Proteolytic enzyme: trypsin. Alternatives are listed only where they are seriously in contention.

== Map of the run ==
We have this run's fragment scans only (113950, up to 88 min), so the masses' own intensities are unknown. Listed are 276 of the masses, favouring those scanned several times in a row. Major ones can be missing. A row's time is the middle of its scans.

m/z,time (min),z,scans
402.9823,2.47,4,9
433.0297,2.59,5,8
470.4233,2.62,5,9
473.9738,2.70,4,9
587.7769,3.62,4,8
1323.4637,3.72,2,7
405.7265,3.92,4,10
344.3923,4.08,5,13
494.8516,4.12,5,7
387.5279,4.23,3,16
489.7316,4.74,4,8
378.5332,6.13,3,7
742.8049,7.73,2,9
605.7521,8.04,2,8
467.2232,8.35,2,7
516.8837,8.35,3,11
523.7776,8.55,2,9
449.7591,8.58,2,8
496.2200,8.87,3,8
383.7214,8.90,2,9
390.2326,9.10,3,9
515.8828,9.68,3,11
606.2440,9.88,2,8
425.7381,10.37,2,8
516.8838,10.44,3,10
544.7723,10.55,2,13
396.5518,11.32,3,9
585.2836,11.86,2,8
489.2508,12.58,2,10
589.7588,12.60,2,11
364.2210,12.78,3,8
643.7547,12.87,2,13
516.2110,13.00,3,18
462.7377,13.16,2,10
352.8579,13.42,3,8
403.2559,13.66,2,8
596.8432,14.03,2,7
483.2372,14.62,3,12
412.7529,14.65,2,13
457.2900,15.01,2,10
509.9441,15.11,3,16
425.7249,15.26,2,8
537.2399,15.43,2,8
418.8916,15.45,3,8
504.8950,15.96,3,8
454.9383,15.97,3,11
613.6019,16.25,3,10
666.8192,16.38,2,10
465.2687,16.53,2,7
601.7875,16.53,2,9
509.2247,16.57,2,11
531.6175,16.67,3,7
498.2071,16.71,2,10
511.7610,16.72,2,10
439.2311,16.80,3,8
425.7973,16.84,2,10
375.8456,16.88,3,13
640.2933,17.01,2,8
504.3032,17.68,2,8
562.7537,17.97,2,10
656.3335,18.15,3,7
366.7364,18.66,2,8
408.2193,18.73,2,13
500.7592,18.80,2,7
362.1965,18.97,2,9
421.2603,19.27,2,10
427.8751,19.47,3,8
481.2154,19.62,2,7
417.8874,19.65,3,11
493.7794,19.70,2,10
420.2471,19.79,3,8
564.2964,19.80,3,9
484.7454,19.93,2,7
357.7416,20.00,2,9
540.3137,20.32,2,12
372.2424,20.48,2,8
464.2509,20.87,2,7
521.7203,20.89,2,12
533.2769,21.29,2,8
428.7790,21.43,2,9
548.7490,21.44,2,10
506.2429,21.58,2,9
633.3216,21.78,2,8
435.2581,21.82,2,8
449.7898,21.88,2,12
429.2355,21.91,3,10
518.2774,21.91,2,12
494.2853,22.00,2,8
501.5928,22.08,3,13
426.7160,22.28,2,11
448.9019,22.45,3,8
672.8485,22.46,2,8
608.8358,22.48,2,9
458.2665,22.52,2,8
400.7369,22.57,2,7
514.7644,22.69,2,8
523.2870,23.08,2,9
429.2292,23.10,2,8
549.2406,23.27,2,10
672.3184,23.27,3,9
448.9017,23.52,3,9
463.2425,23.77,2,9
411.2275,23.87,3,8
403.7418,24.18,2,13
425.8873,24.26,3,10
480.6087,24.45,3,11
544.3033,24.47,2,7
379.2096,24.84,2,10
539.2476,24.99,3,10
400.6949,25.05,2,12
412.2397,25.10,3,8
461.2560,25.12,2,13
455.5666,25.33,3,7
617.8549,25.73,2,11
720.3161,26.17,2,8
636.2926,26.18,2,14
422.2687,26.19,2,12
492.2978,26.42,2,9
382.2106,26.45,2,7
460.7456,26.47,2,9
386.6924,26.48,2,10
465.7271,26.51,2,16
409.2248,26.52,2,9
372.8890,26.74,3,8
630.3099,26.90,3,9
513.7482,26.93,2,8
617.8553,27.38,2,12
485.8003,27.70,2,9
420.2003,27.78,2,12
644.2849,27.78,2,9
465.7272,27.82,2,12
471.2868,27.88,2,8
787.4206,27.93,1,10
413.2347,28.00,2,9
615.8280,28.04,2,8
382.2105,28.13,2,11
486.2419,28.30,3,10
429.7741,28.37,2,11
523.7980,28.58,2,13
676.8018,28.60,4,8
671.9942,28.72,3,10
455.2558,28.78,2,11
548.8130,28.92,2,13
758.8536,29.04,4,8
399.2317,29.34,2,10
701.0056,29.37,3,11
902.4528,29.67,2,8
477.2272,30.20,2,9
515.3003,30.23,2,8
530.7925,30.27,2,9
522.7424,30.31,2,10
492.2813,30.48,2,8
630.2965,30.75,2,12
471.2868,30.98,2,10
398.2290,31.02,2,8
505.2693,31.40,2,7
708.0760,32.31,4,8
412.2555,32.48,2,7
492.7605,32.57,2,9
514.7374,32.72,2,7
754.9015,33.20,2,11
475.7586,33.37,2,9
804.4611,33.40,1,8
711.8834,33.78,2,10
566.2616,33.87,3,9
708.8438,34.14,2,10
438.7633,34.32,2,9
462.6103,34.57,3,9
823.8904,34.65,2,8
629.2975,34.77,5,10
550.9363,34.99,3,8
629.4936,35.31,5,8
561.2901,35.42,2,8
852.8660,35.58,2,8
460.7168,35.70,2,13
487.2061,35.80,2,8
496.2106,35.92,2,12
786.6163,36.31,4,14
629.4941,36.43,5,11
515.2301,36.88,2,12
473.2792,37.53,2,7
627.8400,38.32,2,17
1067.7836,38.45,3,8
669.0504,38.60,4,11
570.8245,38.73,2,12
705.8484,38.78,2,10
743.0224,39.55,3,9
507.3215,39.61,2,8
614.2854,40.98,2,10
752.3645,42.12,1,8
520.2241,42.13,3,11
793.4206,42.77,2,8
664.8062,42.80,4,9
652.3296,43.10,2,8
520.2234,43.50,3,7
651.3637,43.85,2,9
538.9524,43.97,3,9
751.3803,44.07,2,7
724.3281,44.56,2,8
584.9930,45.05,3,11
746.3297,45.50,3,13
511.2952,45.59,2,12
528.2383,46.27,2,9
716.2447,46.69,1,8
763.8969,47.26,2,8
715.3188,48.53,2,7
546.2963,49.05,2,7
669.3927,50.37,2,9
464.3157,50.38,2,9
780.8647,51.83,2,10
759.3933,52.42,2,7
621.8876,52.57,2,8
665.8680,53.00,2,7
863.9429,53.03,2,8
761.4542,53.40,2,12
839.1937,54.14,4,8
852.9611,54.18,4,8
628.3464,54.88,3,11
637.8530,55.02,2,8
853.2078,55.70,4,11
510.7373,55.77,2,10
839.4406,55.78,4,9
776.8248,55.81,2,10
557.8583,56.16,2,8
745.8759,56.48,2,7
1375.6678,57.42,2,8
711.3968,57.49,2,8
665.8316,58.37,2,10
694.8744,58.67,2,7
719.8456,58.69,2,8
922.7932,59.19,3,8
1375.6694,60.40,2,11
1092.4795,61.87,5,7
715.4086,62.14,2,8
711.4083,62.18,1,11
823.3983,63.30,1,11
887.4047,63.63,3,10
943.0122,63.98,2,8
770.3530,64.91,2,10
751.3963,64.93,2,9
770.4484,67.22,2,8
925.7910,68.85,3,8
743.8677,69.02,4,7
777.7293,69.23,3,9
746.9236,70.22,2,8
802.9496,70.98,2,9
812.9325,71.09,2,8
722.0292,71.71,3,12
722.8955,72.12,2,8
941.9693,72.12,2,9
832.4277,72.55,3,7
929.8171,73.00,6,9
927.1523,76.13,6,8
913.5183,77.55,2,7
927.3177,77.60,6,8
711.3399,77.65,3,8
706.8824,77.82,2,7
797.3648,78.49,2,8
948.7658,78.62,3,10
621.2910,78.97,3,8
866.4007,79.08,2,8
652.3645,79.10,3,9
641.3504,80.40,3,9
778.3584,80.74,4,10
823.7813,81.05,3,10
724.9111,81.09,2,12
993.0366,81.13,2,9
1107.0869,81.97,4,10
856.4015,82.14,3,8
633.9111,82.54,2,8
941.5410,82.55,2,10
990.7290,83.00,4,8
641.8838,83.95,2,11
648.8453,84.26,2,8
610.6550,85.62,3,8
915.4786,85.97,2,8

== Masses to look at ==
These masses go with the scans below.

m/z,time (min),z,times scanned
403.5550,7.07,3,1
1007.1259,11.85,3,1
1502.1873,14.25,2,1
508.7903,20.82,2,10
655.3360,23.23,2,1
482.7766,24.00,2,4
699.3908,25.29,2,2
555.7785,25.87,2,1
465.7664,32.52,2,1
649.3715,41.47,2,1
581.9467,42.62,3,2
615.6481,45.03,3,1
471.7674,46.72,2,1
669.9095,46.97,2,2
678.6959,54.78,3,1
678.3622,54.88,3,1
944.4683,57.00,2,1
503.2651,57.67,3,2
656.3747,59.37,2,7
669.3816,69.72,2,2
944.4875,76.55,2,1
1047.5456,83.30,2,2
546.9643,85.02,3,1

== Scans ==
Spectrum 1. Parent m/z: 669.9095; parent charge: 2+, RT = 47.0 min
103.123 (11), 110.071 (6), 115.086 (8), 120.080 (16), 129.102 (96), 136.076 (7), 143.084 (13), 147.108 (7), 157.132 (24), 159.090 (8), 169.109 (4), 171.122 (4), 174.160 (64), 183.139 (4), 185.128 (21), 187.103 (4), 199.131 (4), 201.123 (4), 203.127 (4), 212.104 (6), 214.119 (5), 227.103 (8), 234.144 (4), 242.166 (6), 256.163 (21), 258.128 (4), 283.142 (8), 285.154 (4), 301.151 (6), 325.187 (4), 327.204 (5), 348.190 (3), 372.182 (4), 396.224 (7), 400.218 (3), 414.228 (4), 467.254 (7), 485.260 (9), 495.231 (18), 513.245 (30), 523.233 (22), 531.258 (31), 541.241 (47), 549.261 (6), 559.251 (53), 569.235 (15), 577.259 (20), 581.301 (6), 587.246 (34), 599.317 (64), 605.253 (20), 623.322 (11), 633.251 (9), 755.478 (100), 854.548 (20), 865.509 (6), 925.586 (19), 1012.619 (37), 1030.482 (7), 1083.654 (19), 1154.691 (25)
Peaks accounted for:
ion	m/z
y7	755.48
y8 +V	854.55
y9 +A	925.59
y10 +S	1012.62
y11 +A	1083.65
y12 +A	1154.69
b2 +AI	185.13
b3 +A	256.16
b4 +A	327.20
b5-18	396.22
a2	157.13
int AASA	301.15
Leading candidate: AIAASAVPSLVLAR
Probability correct: 0.90
Alternative assignments: none close

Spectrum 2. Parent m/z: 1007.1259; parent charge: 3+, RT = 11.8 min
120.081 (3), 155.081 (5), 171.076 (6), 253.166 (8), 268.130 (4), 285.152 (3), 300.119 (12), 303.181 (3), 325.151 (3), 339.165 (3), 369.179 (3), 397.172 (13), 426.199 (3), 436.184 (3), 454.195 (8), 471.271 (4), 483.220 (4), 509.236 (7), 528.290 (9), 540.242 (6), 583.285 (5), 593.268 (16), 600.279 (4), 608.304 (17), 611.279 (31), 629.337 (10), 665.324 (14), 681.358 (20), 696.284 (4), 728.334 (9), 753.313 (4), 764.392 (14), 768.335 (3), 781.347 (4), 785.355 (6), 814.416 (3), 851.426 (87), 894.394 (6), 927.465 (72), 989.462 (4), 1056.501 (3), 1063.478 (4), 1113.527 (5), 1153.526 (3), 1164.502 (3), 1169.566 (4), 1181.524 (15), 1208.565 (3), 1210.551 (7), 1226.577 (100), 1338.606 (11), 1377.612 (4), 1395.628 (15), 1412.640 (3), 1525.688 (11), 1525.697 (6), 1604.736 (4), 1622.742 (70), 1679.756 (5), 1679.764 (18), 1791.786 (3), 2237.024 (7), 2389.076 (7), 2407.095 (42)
Peaks accounted for:
ion	m/z
y3 +GAR	303.18
y5 +PA	471.27
y6 +G	528.29
y7 +T	629.34
y9 +GQ	814.42
y10 +P[+15.9949]	927.47
y11 +E	1056.50
y12 +G	1113.53
y13 +P[+15.9949]	1226.58
y15 +GE	1412.64
b2 +GP	155.08
b3 +P[+15.9949]	268.13
b4 +G	325.15
y13-18	1208.57
int GEP[+15.9949]	300.12
int PP[+15.9949]GA	339.17
immonium F	120.08
Leading candidate: GPP[+15.9949]GAVGAP[+15.9949]GP[+15.9949]QGFQGP[+15.9949]AGEP[+15.9949]GEP[+15.9949]GQTGPAGAR
Probability correct: 0.30
Alternative assignments: none close

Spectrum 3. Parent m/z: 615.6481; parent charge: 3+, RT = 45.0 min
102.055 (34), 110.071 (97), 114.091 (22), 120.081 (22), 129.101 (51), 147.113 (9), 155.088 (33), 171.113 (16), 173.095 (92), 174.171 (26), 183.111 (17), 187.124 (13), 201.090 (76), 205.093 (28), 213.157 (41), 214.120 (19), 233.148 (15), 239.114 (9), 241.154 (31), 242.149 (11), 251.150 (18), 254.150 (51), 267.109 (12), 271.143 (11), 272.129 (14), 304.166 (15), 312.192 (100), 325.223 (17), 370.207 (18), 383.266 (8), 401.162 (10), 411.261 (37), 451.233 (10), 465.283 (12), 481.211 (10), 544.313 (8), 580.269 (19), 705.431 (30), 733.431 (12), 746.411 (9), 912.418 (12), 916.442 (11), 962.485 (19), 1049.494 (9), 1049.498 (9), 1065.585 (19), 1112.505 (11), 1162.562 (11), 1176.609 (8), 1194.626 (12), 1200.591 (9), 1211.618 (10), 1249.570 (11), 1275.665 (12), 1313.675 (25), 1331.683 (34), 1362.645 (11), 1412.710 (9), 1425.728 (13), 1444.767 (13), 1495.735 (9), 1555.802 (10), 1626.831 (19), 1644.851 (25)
Peaks accounted for:
ion	m/z
y2 +TL	233.15
y3 +H	370.21
y4^2 +L	242.15
y6 +HL	733.43
y9 +GFQ	1065.59
y10 +E	1194.63
y11 +H	1331.68
y12 +I	1444.77
y14 +AE	1644.85
b2 +AE	201.09
b3 +A	272.13
b4 +E	401.16
b10	1112.51
b11 +H	1249.57
b12 +L	1362.65
y1-18	114.09
y4-18	465.28
y10-18	1176.61
y11-18	1313.68
y13-18	1555.80
y14-18	1626.83
a2	173.10
int HT	239.11
int IH	251.15
int HE	267.11
int AEIH	451.23
immonium E	102.06
immonium H	110.07
immonium F	120.08
Leading candidate: AEAEIHEGFQHLLHTL
Probability correct: 0.99
Alternative assignments: none close

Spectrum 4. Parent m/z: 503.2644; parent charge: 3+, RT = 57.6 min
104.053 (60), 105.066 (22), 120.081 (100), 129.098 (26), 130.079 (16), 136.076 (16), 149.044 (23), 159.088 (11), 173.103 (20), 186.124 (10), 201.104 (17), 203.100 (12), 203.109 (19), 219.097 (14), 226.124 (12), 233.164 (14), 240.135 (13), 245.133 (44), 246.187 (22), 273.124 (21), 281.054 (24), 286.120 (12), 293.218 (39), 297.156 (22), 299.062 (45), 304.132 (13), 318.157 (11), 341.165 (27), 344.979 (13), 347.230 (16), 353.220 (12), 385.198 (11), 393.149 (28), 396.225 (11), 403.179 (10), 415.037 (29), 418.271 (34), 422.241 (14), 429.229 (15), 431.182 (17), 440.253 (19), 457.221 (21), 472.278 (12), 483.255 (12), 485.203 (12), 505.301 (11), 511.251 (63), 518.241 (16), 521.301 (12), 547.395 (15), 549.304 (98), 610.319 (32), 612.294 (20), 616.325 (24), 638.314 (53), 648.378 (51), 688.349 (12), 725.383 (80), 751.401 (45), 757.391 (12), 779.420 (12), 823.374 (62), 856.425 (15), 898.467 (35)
Peaks accounted for:
ion	m/z
y5	638.31
y6 +I	751.40
y7 +F	898.47
b6	511.25
b7 +V	610.32
b8 +F	757.39
a6	483.26
int PGAA	297.16
int PGAAV	396.23
immonium F	120.08
immonium Y	136.08
Leading candidate: DPGAAVVFINDYVK
Probability correct: 0.90
Alternative assignments: none close

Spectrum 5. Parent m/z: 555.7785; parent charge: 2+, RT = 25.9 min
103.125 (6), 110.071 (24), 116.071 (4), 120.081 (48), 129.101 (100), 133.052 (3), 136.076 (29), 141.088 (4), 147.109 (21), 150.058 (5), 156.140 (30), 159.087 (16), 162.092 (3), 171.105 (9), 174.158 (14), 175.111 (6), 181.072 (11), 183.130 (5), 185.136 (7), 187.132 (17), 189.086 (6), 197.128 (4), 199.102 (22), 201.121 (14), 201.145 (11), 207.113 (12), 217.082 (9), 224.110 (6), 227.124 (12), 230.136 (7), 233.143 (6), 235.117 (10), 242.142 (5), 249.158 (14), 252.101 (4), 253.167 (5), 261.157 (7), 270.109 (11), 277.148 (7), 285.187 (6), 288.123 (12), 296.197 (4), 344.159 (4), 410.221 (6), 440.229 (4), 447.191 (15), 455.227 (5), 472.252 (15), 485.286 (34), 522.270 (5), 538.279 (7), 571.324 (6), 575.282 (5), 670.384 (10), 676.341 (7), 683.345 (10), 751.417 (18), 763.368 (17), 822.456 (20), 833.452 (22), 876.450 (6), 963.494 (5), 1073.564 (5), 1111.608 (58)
Peaks accounted for:
ion	m/z
y1 +M	150.06
y4 +PEA	447.19
y5 +K	575.28
y6 +T	676.34
y7 +S	763.37
y8 +I	876.45
y9 +S	963.49
b9-18^2	472.25
a2	207.11
immonium F	120.08
Leading candidate: FSISTKPEAM
Probability correct: 0.95
Alternative assignments: none close

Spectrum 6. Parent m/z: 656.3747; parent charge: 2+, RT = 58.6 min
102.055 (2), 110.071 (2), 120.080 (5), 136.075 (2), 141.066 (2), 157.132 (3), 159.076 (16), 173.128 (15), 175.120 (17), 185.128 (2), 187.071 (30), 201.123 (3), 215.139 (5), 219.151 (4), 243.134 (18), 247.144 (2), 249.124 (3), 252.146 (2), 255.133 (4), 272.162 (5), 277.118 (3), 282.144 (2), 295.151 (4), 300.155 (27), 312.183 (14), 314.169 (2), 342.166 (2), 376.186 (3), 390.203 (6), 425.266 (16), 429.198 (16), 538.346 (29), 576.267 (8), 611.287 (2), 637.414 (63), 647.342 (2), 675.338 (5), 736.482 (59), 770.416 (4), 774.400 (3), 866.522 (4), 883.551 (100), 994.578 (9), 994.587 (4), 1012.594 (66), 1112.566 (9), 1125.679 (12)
Peaks accounted for:
ion	m/z
y1 +R	175.12
y3 +LH	425.27
y4 +L	538.35
y5 +V	637.41
y6 +V	736.48
y7 +F	883.55
y8 +E	1012.59
y9 +L	1125.68
b2 +DA	187.07
b3 +L	300.16
b4 +E	429.20
b5 +F	576.27
b6 +V	675.34
b7 +V	774.40
y2-17	295.15
y7-17	866.52
y8-18	994.59
b3-18	282.14
a2	159.08
a3	272.16
a6	647.34
int AL-28	157.13
int AL	185.13
int LE-28	215.14
int FV-28	219.15
int LE	243.13
int FV	247.14
int EF-28	249.12
int EF	277.12
int ALE	314.17
int EFV	376.19
int LEF	390.20
immonium E	102.06
immonium H	110.07
immonium F	120.08
Leading candidate: DALEFVVLLHR
Probability correct: 0.99
Alternative assignments: none close

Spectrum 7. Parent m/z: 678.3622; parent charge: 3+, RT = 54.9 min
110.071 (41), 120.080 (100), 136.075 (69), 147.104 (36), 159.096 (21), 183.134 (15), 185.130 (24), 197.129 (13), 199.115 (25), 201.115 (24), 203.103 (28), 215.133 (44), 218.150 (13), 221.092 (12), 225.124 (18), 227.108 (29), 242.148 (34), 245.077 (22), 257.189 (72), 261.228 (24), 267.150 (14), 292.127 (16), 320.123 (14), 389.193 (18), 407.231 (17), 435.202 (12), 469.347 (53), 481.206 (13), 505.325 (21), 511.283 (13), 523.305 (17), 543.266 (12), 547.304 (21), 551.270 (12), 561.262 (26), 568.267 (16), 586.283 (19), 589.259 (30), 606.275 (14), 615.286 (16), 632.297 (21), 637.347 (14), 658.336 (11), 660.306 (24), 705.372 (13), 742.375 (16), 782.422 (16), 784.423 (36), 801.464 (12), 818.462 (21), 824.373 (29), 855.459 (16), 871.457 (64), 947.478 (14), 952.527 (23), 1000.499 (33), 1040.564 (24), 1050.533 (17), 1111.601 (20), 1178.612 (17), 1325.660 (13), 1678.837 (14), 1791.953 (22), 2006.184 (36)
Peaks accounted for:
ion	m/z
y2 +AK	218.15
y7	824.37
y9 +LI	1050.53
y10 +Q	1178.61
y11^2 +H	658.34
y14 +SYI	1678.84
y15 +L	1791.95
b2 +LQ	242.15
b7	855.46
b2-17	225.12
immonium H	110.07
immonium Y	136.08
Leading candidate: LQLSYIHQLIGQYEEAK
Probability correct: 0.90
Alternative assignments: none close

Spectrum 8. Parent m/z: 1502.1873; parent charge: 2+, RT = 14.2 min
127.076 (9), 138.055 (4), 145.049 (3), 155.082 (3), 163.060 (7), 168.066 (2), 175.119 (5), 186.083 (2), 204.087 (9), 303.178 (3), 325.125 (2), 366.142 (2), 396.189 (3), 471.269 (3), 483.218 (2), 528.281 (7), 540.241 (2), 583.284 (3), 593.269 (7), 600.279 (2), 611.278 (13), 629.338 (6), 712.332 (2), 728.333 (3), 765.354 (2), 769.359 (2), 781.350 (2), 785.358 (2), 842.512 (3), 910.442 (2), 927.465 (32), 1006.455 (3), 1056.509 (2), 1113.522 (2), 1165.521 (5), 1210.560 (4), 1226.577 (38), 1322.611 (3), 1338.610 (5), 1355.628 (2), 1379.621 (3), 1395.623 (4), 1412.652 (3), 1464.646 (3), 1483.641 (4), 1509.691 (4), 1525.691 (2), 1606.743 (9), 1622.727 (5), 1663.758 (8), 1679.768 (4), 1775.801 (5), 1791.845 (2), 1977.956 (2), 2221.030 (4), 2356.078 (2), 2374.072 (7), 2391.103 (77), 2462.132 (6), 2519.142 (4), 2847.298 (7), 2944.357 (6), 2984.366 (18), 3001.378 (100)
Peaks accounted for:
ion	m/z
y1 +R	175.12
y3 +GA	303.18
y5 +PA	471.27
y7 +TG	629.34
y10 +P[+15.9949]GQ	927.47
y11 +E	1056.51
y12 +G	1113.52
y13 +P[+15.9949]	1226.58
y14 +E	1355.63
y15 +G	1412.65
b2 +GP	155.08
b5 +P[+15.9949]GA	396.19
y10-17	910.44
y15-17	1395.62
Leading candidate: GPP[+15.9949]GAVGAP[+15.9949]GP[+15.9949]QGFQGPAGEP[+15.9949]GEP[+15.9949]GQTGPAGAR
Probability correct: 0.25
Alternative assignments: GPP[+15.9949]GAVGAP[+15.9949]GPQGFQGP[+15.9949]AGEP[+15.9949]GEP[+15.9949]GQTGPAGAR (0.10)
The site of the modification is ambiguous.

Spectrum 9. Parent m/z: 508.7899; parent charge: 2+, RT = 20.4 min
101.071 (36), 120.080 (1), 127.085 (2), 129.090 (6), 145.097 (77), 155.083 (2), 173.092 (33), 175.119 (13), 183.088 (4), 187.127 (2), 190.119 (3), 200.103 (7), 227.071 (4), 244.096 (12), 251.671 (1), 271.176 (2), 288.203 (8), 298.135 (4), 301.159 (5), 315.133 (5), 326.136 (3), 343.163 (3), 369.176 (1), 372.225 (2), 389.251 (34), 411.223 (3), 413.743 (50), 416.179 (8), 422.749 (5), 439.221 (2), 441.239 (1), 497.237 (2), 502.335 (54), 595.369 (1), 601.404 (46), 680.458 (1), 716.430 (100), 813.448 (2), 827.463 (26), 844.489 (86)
Peaks accounted for:
ion	m/z
y1 +R	175.12
y2 +I	288.20
y3 +T	389.25
y4 +L	502.34
y4^2	251.67
y5 +V	601.40
y6 +D	716.43
y7 +Q	844.49
y7^2	422.75
b2 +TA	173.09
b4 +QD	416.18
y2-17	271.18
y3-17	372.23
y7-17	827.46
y7-18^2	413.74
b2-18	155.08
b5-18	497.24
a2	145.10
int AQ	200.10
int QDV	343.16
immonium Q	101.07
Leading candidate: TAQDVLTIR
Probability correct: 0.99
Alternative assignments: none close

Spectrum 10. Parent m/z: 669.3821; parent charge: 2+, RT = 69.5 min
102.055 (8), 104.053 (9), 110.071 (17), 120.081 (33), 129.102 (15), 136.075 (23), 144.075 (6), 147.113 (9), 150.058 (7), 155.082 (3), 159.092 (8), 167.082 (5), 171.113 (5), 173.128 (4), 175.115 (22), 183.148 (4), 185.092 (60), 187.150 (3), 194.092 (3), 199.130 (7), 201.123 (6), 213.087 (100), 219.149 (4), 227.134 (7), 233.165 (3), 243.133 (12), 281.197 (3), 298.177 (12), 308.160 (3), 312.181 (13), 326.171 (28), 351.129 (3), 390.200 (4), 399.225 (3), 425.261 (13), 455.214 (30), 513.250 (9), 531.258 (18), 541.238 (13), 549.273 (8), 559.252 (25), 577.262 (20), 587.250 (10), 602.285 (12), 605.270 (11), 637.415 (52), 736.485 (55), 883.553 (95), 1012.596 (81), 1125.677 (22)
Compared with scan 6, the neutral mass is about 26.01 Da heavier. The peaks in common include that scan's y3, y5, y6, y7, y8 and y9. Moved by the same mass: that scan's b2 to 213.09, b3 to 326.17, b4 to 455.21, b5 to 602.29.
Peaks accounted for:
ion	m/z
y2 +HR	312.18
y3 +L	425.26
y5 +VL	637.42
y6 +V	736.49
y7 +F	883.55
y8 +E	1012.60
y9 +L	1125.68
b2 +[+26.0157]-DA	213.09
b3 +L	326.17
b4 +E	455.21
b5 +F	602.29
b3-18	308.16
a2	185.09
a3	298.18
int LE	243.13
int LEF	390.20
immonium E	102.06
immonium H	110.07
immonium F	120.08
Leading candidate: [+26.0157]-DALEFVVLLHR
Probability correct: 0.80
Alternative assignments: none close

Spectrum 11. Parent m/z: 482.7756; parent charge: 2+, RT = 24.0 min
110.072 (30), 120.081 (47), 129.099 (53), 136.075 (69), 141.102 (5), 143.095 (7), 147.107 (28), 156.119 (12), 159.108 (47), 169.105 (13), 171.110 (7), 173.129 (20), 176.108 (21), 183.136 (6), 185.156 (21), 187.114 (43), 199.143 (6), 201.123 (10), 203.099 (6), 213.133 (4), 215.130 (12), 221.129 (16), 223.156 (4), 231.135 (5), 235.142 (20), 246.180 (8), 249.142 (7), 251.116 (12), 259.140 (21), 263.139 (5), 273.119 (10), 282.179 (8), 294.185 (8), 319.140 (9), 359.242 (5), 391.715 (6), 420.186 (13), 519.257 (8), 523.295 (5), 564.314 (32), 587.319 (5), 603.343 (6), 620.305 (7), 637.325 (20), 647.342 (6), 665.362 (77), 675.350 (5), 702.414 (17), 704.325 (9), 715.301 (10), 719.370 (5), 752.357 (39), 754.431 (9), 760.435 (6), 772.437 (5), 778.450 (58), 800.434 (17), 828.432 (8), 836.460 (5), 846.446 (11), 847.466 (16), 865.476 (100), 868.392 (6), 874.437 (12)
Peaks accounted for:
ion	m/z
y2 +VK	246.18
y5 +GNF	564.31
y6 +T	665.36
y7 +L	778.45
y8 +S	865.48
b7	719.37
y6-18	647.34
y7-18	760.44
y8-18	847.47
b3-18	282.18
b8-18	800.43
int TGN	273.12
int GNF	319.14
int TGNF	420.19
immonium F	120.08
Leading candidate: VSLTGNFVK
Probability correct: 0.99
Alternative assignments: none close

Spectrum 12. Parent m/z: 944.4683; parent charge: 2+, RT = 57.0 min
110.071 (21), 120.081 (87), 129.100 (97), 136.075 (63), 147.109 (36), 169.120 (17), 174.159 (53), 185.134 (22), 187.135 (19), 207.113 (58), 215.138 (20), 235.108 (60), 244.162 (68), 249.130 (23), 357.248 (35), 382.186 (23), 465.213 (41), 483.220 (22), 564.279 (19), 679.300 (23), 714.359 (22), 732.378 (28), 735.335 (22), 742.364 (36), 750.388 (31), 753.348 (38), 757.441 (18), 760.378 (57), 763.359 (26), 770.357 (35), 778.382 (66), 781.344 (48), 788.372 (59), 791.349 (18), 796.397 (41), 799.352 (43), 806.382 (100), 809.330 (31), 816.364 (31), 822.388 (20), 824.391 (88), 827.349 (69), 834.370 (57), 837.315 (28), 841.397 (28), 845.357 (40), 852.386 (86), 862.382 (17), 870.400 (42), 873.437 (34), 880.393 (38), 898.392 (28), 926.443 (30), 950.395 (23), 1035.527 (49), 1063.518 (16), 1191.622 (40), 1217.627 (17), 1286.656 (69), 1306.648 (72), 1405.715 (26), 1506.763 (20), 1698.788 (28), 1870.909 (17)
Peaks accounted for:
ion	m/z
y2 +PK	244.16
y3 +L	357.25
y7	757.44
y9 +DY	1035.53
y11 +GV	1191.62
y12 +D	1306.65
y13 +V	1405.72
y14 +T	1506.76
b2 +AY	235.11
b4 +FT	483.22
y1-18	129.10
b4-18	465.21
b5-18	564.28
b6-18	679.30
a2	207.11
immonium F	120.08
immonium Y	136.08
Leading candidate: AYFTVDGVDYSEAILPK
Probability correct: 0.99
Alternative assignments: none close

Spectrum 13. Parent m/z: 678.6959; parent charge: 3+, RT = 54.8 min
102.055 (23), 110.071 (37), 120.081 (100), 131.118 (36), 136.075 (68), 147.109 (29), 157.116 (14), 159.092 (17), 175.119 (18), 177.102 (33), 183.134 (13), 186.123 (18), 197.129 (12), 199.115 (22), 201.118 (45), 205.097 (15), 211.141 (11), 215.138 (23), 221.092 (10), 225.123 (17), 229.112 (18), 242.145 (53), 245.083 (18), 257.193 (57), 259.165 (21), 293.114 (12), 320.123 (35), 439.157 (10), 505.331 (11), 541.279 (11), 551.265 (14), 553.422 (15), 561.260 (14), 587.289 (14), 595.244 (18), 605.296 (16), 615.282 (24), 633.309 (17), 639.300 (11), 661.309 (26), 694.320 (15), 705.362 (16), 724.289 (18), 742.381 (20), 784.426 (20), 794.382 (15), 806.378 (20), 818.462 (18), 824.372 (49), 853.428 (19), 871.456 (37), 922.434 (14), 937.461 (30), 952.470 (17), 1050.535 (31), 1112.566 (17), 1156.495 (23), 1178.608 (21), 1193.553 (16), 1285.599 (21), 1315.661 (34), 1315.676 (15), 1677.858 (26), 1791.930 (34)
Peaks accounted for:
ion	m/z
y5	639.30
y7 +GQ	824.37
y8 +I	937.46
y9 +L	1050.54
y10 +Q	1178.61
y11 +H	1315.66
y15	1791.93
b2 +LQ	242.15
y7-18	806.38
b2-17	225.12
immonium E	102.06
immonium H	110.07
immonium Y	136.08
Leading candidate: LQLSYIHQLIGQYEEAK with an M+1 precursor
Probability correct: 0.90
Alternative assignments: none close

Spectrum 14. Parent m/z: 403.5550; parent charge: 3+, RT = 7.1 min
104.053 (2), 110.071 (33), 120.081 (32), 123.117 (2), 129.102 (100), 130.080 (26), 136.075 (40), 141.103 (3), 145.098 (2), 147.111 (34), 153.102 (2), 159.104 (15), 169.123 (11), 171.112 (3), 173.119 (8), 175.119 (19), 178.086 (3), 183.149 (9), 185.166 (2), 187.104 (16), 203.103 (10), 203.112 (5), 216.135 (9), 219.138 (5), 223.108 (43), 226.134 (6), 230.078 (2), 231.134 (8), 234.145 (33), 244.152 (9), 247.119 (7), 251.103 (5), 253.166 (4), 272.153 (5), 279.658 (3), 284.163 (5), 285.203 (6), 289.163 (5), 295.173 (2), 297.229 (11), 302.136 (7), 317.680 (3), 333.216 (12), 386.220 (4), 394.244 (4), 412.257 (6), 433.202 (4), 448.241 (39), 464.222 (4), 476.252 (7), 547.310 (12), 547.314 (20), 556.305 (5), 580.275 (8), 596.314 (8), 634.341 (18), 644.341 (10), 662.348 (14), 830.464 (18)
Peaks accounted for:
ion	m/z
y1 +K	147.11
y2 +S	234.15
y3 +V	333.22
y4 +D	448.24
y5 +V	547.31
y6 +S	634.34
y8 +PV	830.46
b2 +SY	251.10
b4 +KP	476.25
b6 +VS	662.35
y1-18	129.10
y2-18	216.14
b6-18	644.34
a2	223.11
int PVS	284.16
int SVD	302.14
int KPVS	412.26
immonium Y	136.08
Leading candidate: SYKPVSVDVSK
Probability correct: 0.99
Alternative assignments: none close

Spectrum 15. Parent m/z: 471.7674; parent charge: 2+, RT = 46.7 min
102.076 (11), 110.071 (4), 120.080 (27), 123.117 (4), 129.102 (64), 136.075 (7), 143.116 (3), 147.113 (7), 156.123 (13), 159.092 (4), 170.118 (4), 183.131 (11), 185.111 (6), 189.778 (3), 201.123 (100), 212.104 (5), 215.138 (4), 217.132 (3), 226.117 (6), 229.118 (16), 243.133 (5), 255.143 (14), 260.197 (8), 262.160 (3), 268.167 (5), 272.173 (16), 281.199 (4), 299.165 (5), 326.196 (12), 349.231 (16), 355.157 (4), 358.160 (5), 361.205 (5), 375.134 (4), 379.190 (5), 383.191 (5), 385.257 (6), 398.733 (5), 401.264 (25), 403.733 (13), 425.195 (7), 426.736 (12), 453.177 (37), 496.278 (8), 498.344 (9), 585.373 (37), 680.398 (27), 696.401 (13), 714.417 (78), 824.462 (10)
Peaks accounted for:
ion	m/z
y2 +PR	272.17
y3 +L	385.26
y4 +L	498.34
y5 +S	585.37
y6 +E	714.42
b2 +DI	229.12
b3 +E	358.16
y2-17	255.14
y6-18	696.40
a2	201.12
int IE-28	215.14
int IE	243.13
Leading candidate: DIESLLPR
Probability correct: 0.99
Alternative assignments: none close

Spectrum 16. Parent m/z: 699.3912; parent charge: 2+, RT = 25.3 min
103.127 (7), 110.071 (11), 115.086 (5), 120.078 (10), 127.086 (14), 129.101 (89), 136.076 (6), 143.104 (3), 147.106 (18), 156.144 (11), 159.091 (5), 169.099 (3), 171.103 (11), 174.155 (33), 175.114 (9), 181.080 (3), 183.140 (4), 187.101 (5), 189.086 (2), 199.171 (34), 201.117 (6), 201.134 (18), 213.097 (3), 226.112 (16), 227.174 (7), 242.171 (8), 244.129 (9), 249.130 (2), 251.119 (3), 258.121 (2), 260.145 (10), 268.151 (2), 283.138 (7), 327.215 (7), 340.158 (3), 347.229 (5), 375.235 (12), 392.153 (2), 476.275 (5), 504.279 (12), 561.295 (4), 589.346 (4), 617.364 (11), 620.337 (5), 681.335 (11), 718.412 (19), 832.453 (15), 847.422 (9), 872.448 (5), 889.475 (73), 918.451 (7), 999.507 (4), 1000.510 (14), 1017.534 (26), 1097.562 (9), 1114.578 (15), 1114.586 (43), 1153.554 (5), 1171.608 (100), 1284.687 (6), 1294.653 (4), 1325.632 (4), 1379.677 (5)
Peaks accounted for:
ion	m/z
y3 +SIR	375.24
y4 +E	504.28
y5 +I	617.36
y6 +T	718.41
y7 +N	832.45
y8 +G	889.48
y9 +Q	1017.53
y10 +P	1114.59
y11 +G	1171.61
y12 +I	1284.69
b2 +II	227.17
y8-17	872.45
y9-17	1000.51
y10-17	1097.56
int GPQ	283.14
Leading candidate: IIGPQGNTIESIR
Probability correct: 0.99
Alternative assignments: none close

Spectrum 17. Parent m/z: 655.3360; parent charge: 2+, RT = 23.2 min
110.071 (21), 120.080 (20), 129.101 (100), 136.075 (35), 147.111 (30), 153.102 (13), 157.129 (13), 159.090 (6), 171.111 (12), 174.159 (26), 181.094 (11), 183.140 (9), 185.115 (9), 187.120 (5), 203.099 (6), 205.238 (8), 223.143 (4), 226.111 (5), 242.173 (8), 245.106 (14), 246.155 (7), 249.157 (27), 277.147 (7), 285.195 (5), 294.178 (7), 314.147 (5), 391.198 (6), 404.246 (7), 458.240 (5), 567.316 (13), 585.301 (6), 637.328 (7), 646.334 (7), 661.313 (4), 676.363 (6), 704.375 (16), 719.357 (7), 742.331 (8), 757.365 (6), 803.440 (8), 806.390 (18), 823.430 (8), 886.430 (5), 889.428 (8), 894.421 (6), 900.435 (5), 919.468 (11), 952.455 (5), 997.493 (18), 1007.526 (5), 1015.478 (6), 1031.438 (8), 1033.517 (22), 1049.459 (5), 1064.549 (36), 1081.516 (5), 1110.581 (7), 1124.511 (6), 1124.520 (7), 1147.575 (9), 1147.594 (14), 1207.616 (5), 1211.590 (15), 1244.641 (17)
Peaks accounted for:
ion	m/z
y1 +K	147.11
y6	719.36
y8 +LS	919.47
y9 +N	1033.52
b3 +YIN	391.20
b7	806.39
y1-18	129.10
b6-17	661.31
a2	249.16
prec-18^2	646.33
immonium Y	136.08
Leading candidate: YINLSSQDLEK
Probability correct: 0.99
Alternative assignments: none close

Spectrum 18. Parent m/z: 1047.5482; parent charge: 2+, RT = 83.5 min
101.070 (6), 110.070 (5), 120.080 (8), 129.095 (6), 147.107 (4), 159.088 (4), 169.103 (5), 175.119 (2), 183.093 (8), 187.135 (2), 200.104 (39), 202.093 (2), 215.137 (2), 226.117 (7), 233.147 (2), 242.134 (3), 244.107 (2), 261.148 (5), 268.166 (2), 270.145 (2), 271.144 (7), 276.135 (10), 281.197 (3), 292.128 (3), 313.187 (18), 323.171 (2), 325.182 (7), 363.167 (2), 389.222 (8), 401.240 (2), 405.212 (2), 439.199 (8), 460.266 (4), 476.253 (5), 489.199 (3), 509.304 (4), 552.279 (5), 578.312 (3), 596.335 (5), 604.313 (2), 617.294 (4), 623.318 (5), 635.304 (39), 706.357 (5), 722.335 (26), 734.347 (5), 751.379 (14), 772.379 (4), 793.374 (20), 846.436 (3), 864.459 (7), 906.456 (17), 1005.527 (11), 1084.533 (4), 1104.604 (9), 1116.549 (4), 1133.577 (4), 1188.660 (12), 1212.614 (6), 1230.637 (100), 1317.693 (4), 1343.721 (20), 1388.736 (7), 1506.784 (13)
Peaks accounted for:
ion	m/z
y5	635.30
y6 +S	722.34
y7 +A	793.37
y8 +L	906.46
y9 +V	1005.53
y10 +Q	1133.58
y11 +P	1230.64
y12 +L	1343.72
y13 +Y	1506.78
b2 +AQ	200.10
b3 +I	313.19
b6 +FQY	751.38
b7 +L	864.46
y5-18	617.29
y10-17	1116.55
y11-18	1212.61
b6-17	734.35
int PQ	226.12
int FQ	276.14
int QY	292.13
int QIF	389.22
int QYL	405.21
int FQY	439.20
int PFED	489.20
int IFQY	552.28
immonium Q	101.07
immonium F	120.08
Leading candidate: AQIFQYLPQVLASPFEDK
Probability correct: 0.99
Alternative assignments: none close

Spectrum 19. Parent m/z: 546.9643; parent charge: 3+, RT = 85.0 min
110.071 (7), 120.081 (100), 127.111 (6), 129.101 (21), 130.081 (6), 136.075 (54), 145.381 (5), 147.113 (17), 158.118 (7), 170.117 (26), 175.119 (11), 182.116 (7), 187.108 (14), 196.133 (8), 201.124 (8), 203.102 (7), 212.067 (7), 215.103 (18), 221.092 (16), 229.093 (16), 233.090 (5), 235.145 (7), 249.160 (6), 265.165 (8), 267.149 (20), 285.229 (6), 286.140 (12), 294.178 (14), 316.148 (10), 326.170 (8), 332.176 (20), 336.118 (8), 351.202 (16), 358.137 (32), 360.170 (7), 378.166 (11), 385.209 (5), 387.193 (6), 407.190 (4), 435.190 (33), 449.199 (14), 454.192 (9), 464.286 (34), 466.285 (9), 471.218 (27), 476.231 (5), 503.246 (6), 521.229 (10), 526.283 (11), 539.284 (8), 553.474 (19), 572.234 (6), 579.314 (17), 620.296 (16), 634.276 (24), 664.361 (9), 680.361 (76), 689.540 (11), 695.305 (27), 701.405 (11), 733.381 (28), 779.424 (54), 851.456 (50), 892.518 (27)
Peaks accounted for:
ion	m/z
y1 +K	147.11
y2 +F	294.18
y3 +G	351.20
y4 +L	464.29
y5 +D	579.31
y6 +T	680.36
y7 +V	779.42
y8 +L	892.52
b2 +NN	229.09
b3 +E	358.14
b4 +L	471.22
b5 +Y	634.28
y1-18	129.10
y6-17^2	332.18
b2-17	212.07
b4-17	454.19
int VT	201.12
int DLG	286.14
int VTD	316.15
immonium F	120.08
immonium Y	136.08
Leading candidate: NNELYILVTDLGFK
Probability correct: 0.99
Alternative assignments: none close

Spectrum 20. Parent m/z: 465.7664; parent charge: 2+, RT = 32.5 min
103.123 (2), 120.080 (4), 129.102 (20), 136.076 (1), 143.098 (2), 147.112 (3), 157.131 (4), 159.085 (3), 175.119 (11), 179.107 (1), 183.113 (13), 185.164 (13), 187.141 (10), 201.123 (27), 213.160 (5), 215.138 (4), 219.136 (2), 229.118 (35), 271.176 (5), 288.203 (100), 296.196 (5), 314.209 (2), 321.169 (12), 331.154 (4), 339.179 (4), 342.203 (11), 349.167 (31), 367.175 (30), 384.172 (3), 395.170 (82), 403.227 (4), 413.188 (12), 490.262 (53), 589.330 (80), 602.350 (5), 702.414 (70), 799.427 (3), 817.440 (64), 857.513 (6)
Peaks accounted for:
ion	m/z
y1 +R	175.12
y2 +I	288.20
y3 +D	403.23
y4 +S	490.26
y5 +V	589.33
y6 +I	702.41
y7 +D	817.44
b2 +LD	229.12
b3 +I	342.20
y2-17	271.18
y7-18	799.43
a2	201.12
a3	314.21
int IV-28	185.16
int IV	213.16
Leading candidate: LDIVSDIR
Probability correct: 0.99
Alternative assignments: none close

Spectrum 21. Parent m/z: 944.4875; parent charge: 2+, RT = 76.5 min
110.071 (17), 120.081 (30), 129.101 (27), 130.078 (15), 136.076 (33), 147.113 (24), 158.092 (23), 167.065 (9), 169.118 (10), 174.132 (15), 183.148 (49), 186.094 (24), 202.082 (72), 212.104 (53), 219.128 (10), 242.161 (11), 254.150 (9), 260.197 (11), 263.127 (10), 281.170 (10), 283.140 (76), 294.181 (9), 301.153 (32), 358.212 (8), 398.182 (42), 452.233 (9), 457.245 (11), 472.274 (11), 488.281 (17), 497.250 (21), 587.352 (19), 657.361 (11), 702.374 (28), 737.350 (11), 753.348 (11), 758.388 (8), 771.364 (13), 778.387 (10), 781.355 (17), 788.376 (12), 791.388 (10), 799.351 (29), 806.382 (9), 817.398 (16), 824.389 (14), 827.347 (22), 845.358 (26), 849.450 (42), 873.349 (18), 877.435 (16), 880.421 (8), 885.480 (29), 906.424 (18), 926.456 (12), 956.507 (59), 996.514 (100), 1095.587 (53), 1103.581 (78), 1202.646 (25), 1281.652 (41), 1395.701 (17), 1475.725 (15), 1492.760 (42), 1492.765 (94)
Peaks accounted for:
ion	m/z
y1 +K	147.11
y2 +L	260.20
y4 +NN	488.28
y5 +V	587.35
y6 +D	702.37
y7 +F	849.45
y8 +F	996.51
y9 +V	1095.59
y10 +W	1281.65
y11 +N	1395.70
y12 +P	1492.76
b3 +NAP	283.14
y1-18	129.10
y12-17	1475.73
a2	158.09
int PNW	398.18
int PNWV	497.25
int PNWVFF	791.39
immonium F	120.08
Leading candidate: NAPLPNWVFFDVNNLK
Probability correct: 0.99
Alternative assignments: none close

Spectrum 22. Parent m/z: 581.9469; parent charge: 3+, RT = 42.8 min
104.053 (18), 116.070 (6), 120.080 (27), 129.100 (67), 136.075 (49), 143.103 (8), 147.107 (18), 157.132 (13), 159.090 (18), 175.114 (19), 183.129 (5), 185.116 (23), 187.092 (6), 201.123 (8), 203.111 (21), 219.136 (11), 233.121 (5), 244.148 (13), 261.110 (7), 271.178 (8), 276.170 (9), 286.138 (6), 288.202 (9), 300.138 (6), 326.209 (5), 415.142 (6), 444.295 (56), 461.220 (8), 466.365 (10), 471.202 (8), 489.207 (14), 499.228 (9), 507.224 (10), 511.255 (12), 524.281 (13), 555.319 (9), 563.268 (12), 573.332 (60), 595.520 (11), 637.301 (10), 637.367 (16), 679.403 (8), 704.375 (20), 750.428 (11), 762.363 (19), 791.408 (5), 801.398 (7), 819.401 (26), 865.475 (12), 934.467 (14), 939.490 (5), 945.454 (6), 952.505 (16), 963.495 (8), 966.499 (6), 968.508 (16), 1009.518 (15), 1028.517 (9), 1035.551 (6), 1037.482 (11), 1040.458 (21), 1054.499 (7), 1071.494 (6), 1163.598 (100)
Peaks accounted for:
ion	m/z
y2 +LR	288.20
y4 +GV	444.30
y5 +E	573.33
y6 +M	704.38
y7 +D	819.40
b2 +FK	276.17
b6	762.36
b8 +YD	1040.46
y2-17	271.18
y5-18	555.32
y7-18	801.40
int EGV	286.14
immonium M	104.05
immonium F	120.08
immonium Y	136.08
Leading candidate: FKLEEDYDMEGVLR
Probability correct: 0.99
Alternative assignments: none close

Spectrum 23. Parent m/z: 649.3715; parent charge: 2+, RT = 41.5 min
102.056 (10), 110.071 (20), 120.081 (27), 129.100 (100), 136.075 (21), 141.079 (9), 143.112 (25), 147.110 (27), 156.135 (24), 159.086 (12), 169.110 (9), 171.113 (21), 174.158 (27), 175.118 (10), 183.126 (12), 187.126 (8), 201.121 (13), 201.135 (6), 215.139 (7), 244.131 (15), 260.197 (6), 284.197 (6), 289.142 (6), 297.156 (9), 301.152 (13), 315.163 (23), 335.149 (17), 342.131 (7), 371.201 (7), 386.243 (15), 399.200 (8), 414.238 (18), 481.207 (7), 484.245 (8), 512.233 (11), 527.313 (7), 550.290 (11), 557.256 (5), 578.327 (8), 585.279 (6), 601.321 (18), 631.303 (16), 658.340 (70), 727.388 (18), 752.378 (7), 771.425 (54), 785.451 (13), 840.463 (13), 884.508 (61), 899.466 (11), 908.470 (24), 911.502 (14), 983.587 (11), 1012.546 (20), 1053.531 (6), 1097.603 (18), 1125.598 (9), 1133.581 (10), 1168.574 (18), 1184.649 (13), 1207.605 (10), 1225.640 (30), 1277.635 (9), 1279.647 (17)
Peaks accounted for:
ion	m/z
y1 +K	147.11
y2 +L	260.20
y5 +PDE	601.32
y6 +G	658.34
y7 +L	771.43
y8 +L	884.51
y9 +V	983.59
y10 +N	1097.60
y11 +S	1184.65
b2 +IS	201.12
b3 +N	315.16
b4 +V	414.24
b5 +L	527.31
b3-18	297.16
int LLG	284.20
int SNV	301.15
int PDE	342.13
immonium E	102.06
Leading candidate: ISNVLLGPDELK
Probability correct: 0.99
Alternative assignments: none close

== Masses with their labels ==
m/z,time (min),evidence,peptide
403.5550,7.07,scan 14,SYKPVSVDVSK
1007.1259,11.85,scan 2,GPP[+15.9949]GAVGAP[+15.9949]GP[+15.9949]QGFQGP[+15.9949]AGEP[+15.9949]GEP[+15.9949]GQTGPAGAR (only a guess)
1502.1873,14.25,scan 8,GPP[+15.9949]GAVGAP[+15.9949]GP[+15.9949]QGFQGPAGEP[+15.9949]GEP[+15.9949]GQTGPAGAR (only a guess)
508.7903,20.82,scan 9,TAQDVLTIR
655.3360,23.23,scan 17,YINLSSQDLEK
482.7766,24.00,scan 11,VSLTGNFVK
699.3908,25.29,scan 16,IIGPQGNTIESIR
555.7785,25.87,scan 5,FSISTKPEAM
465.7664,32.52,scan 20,LDIVSDIR
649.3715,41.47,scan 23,ISNVLLGPDELK
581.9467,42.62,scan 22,FKLEEDYDMEGVLR
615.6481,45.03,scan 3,AEAEIHEGFQHLLHTL
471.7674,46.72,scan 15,DIESLLPR
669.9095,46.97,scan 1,AIAASAVPSLVLAR
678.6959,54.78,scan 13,LQLSYIHQLIGQYEEAK with an M+1 precursor
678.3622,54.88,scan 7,LQLSYIHQLIGQYEEAK
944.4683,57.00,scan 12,AYFTVDGVDYSEAILPK
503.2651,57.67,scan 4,DPGAAVVFINDYVK
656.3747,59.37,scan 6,DALEFVVLLHR
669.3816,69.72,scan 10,[+26.0157]-DALEFVVLLHR (uncertain)
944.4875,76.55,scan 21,NAPLPNWVFFDVNNLK
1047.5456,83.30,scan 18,AQIFQYLPQVLASPFEDK
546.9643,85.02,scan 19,NNELYILVTDLGFK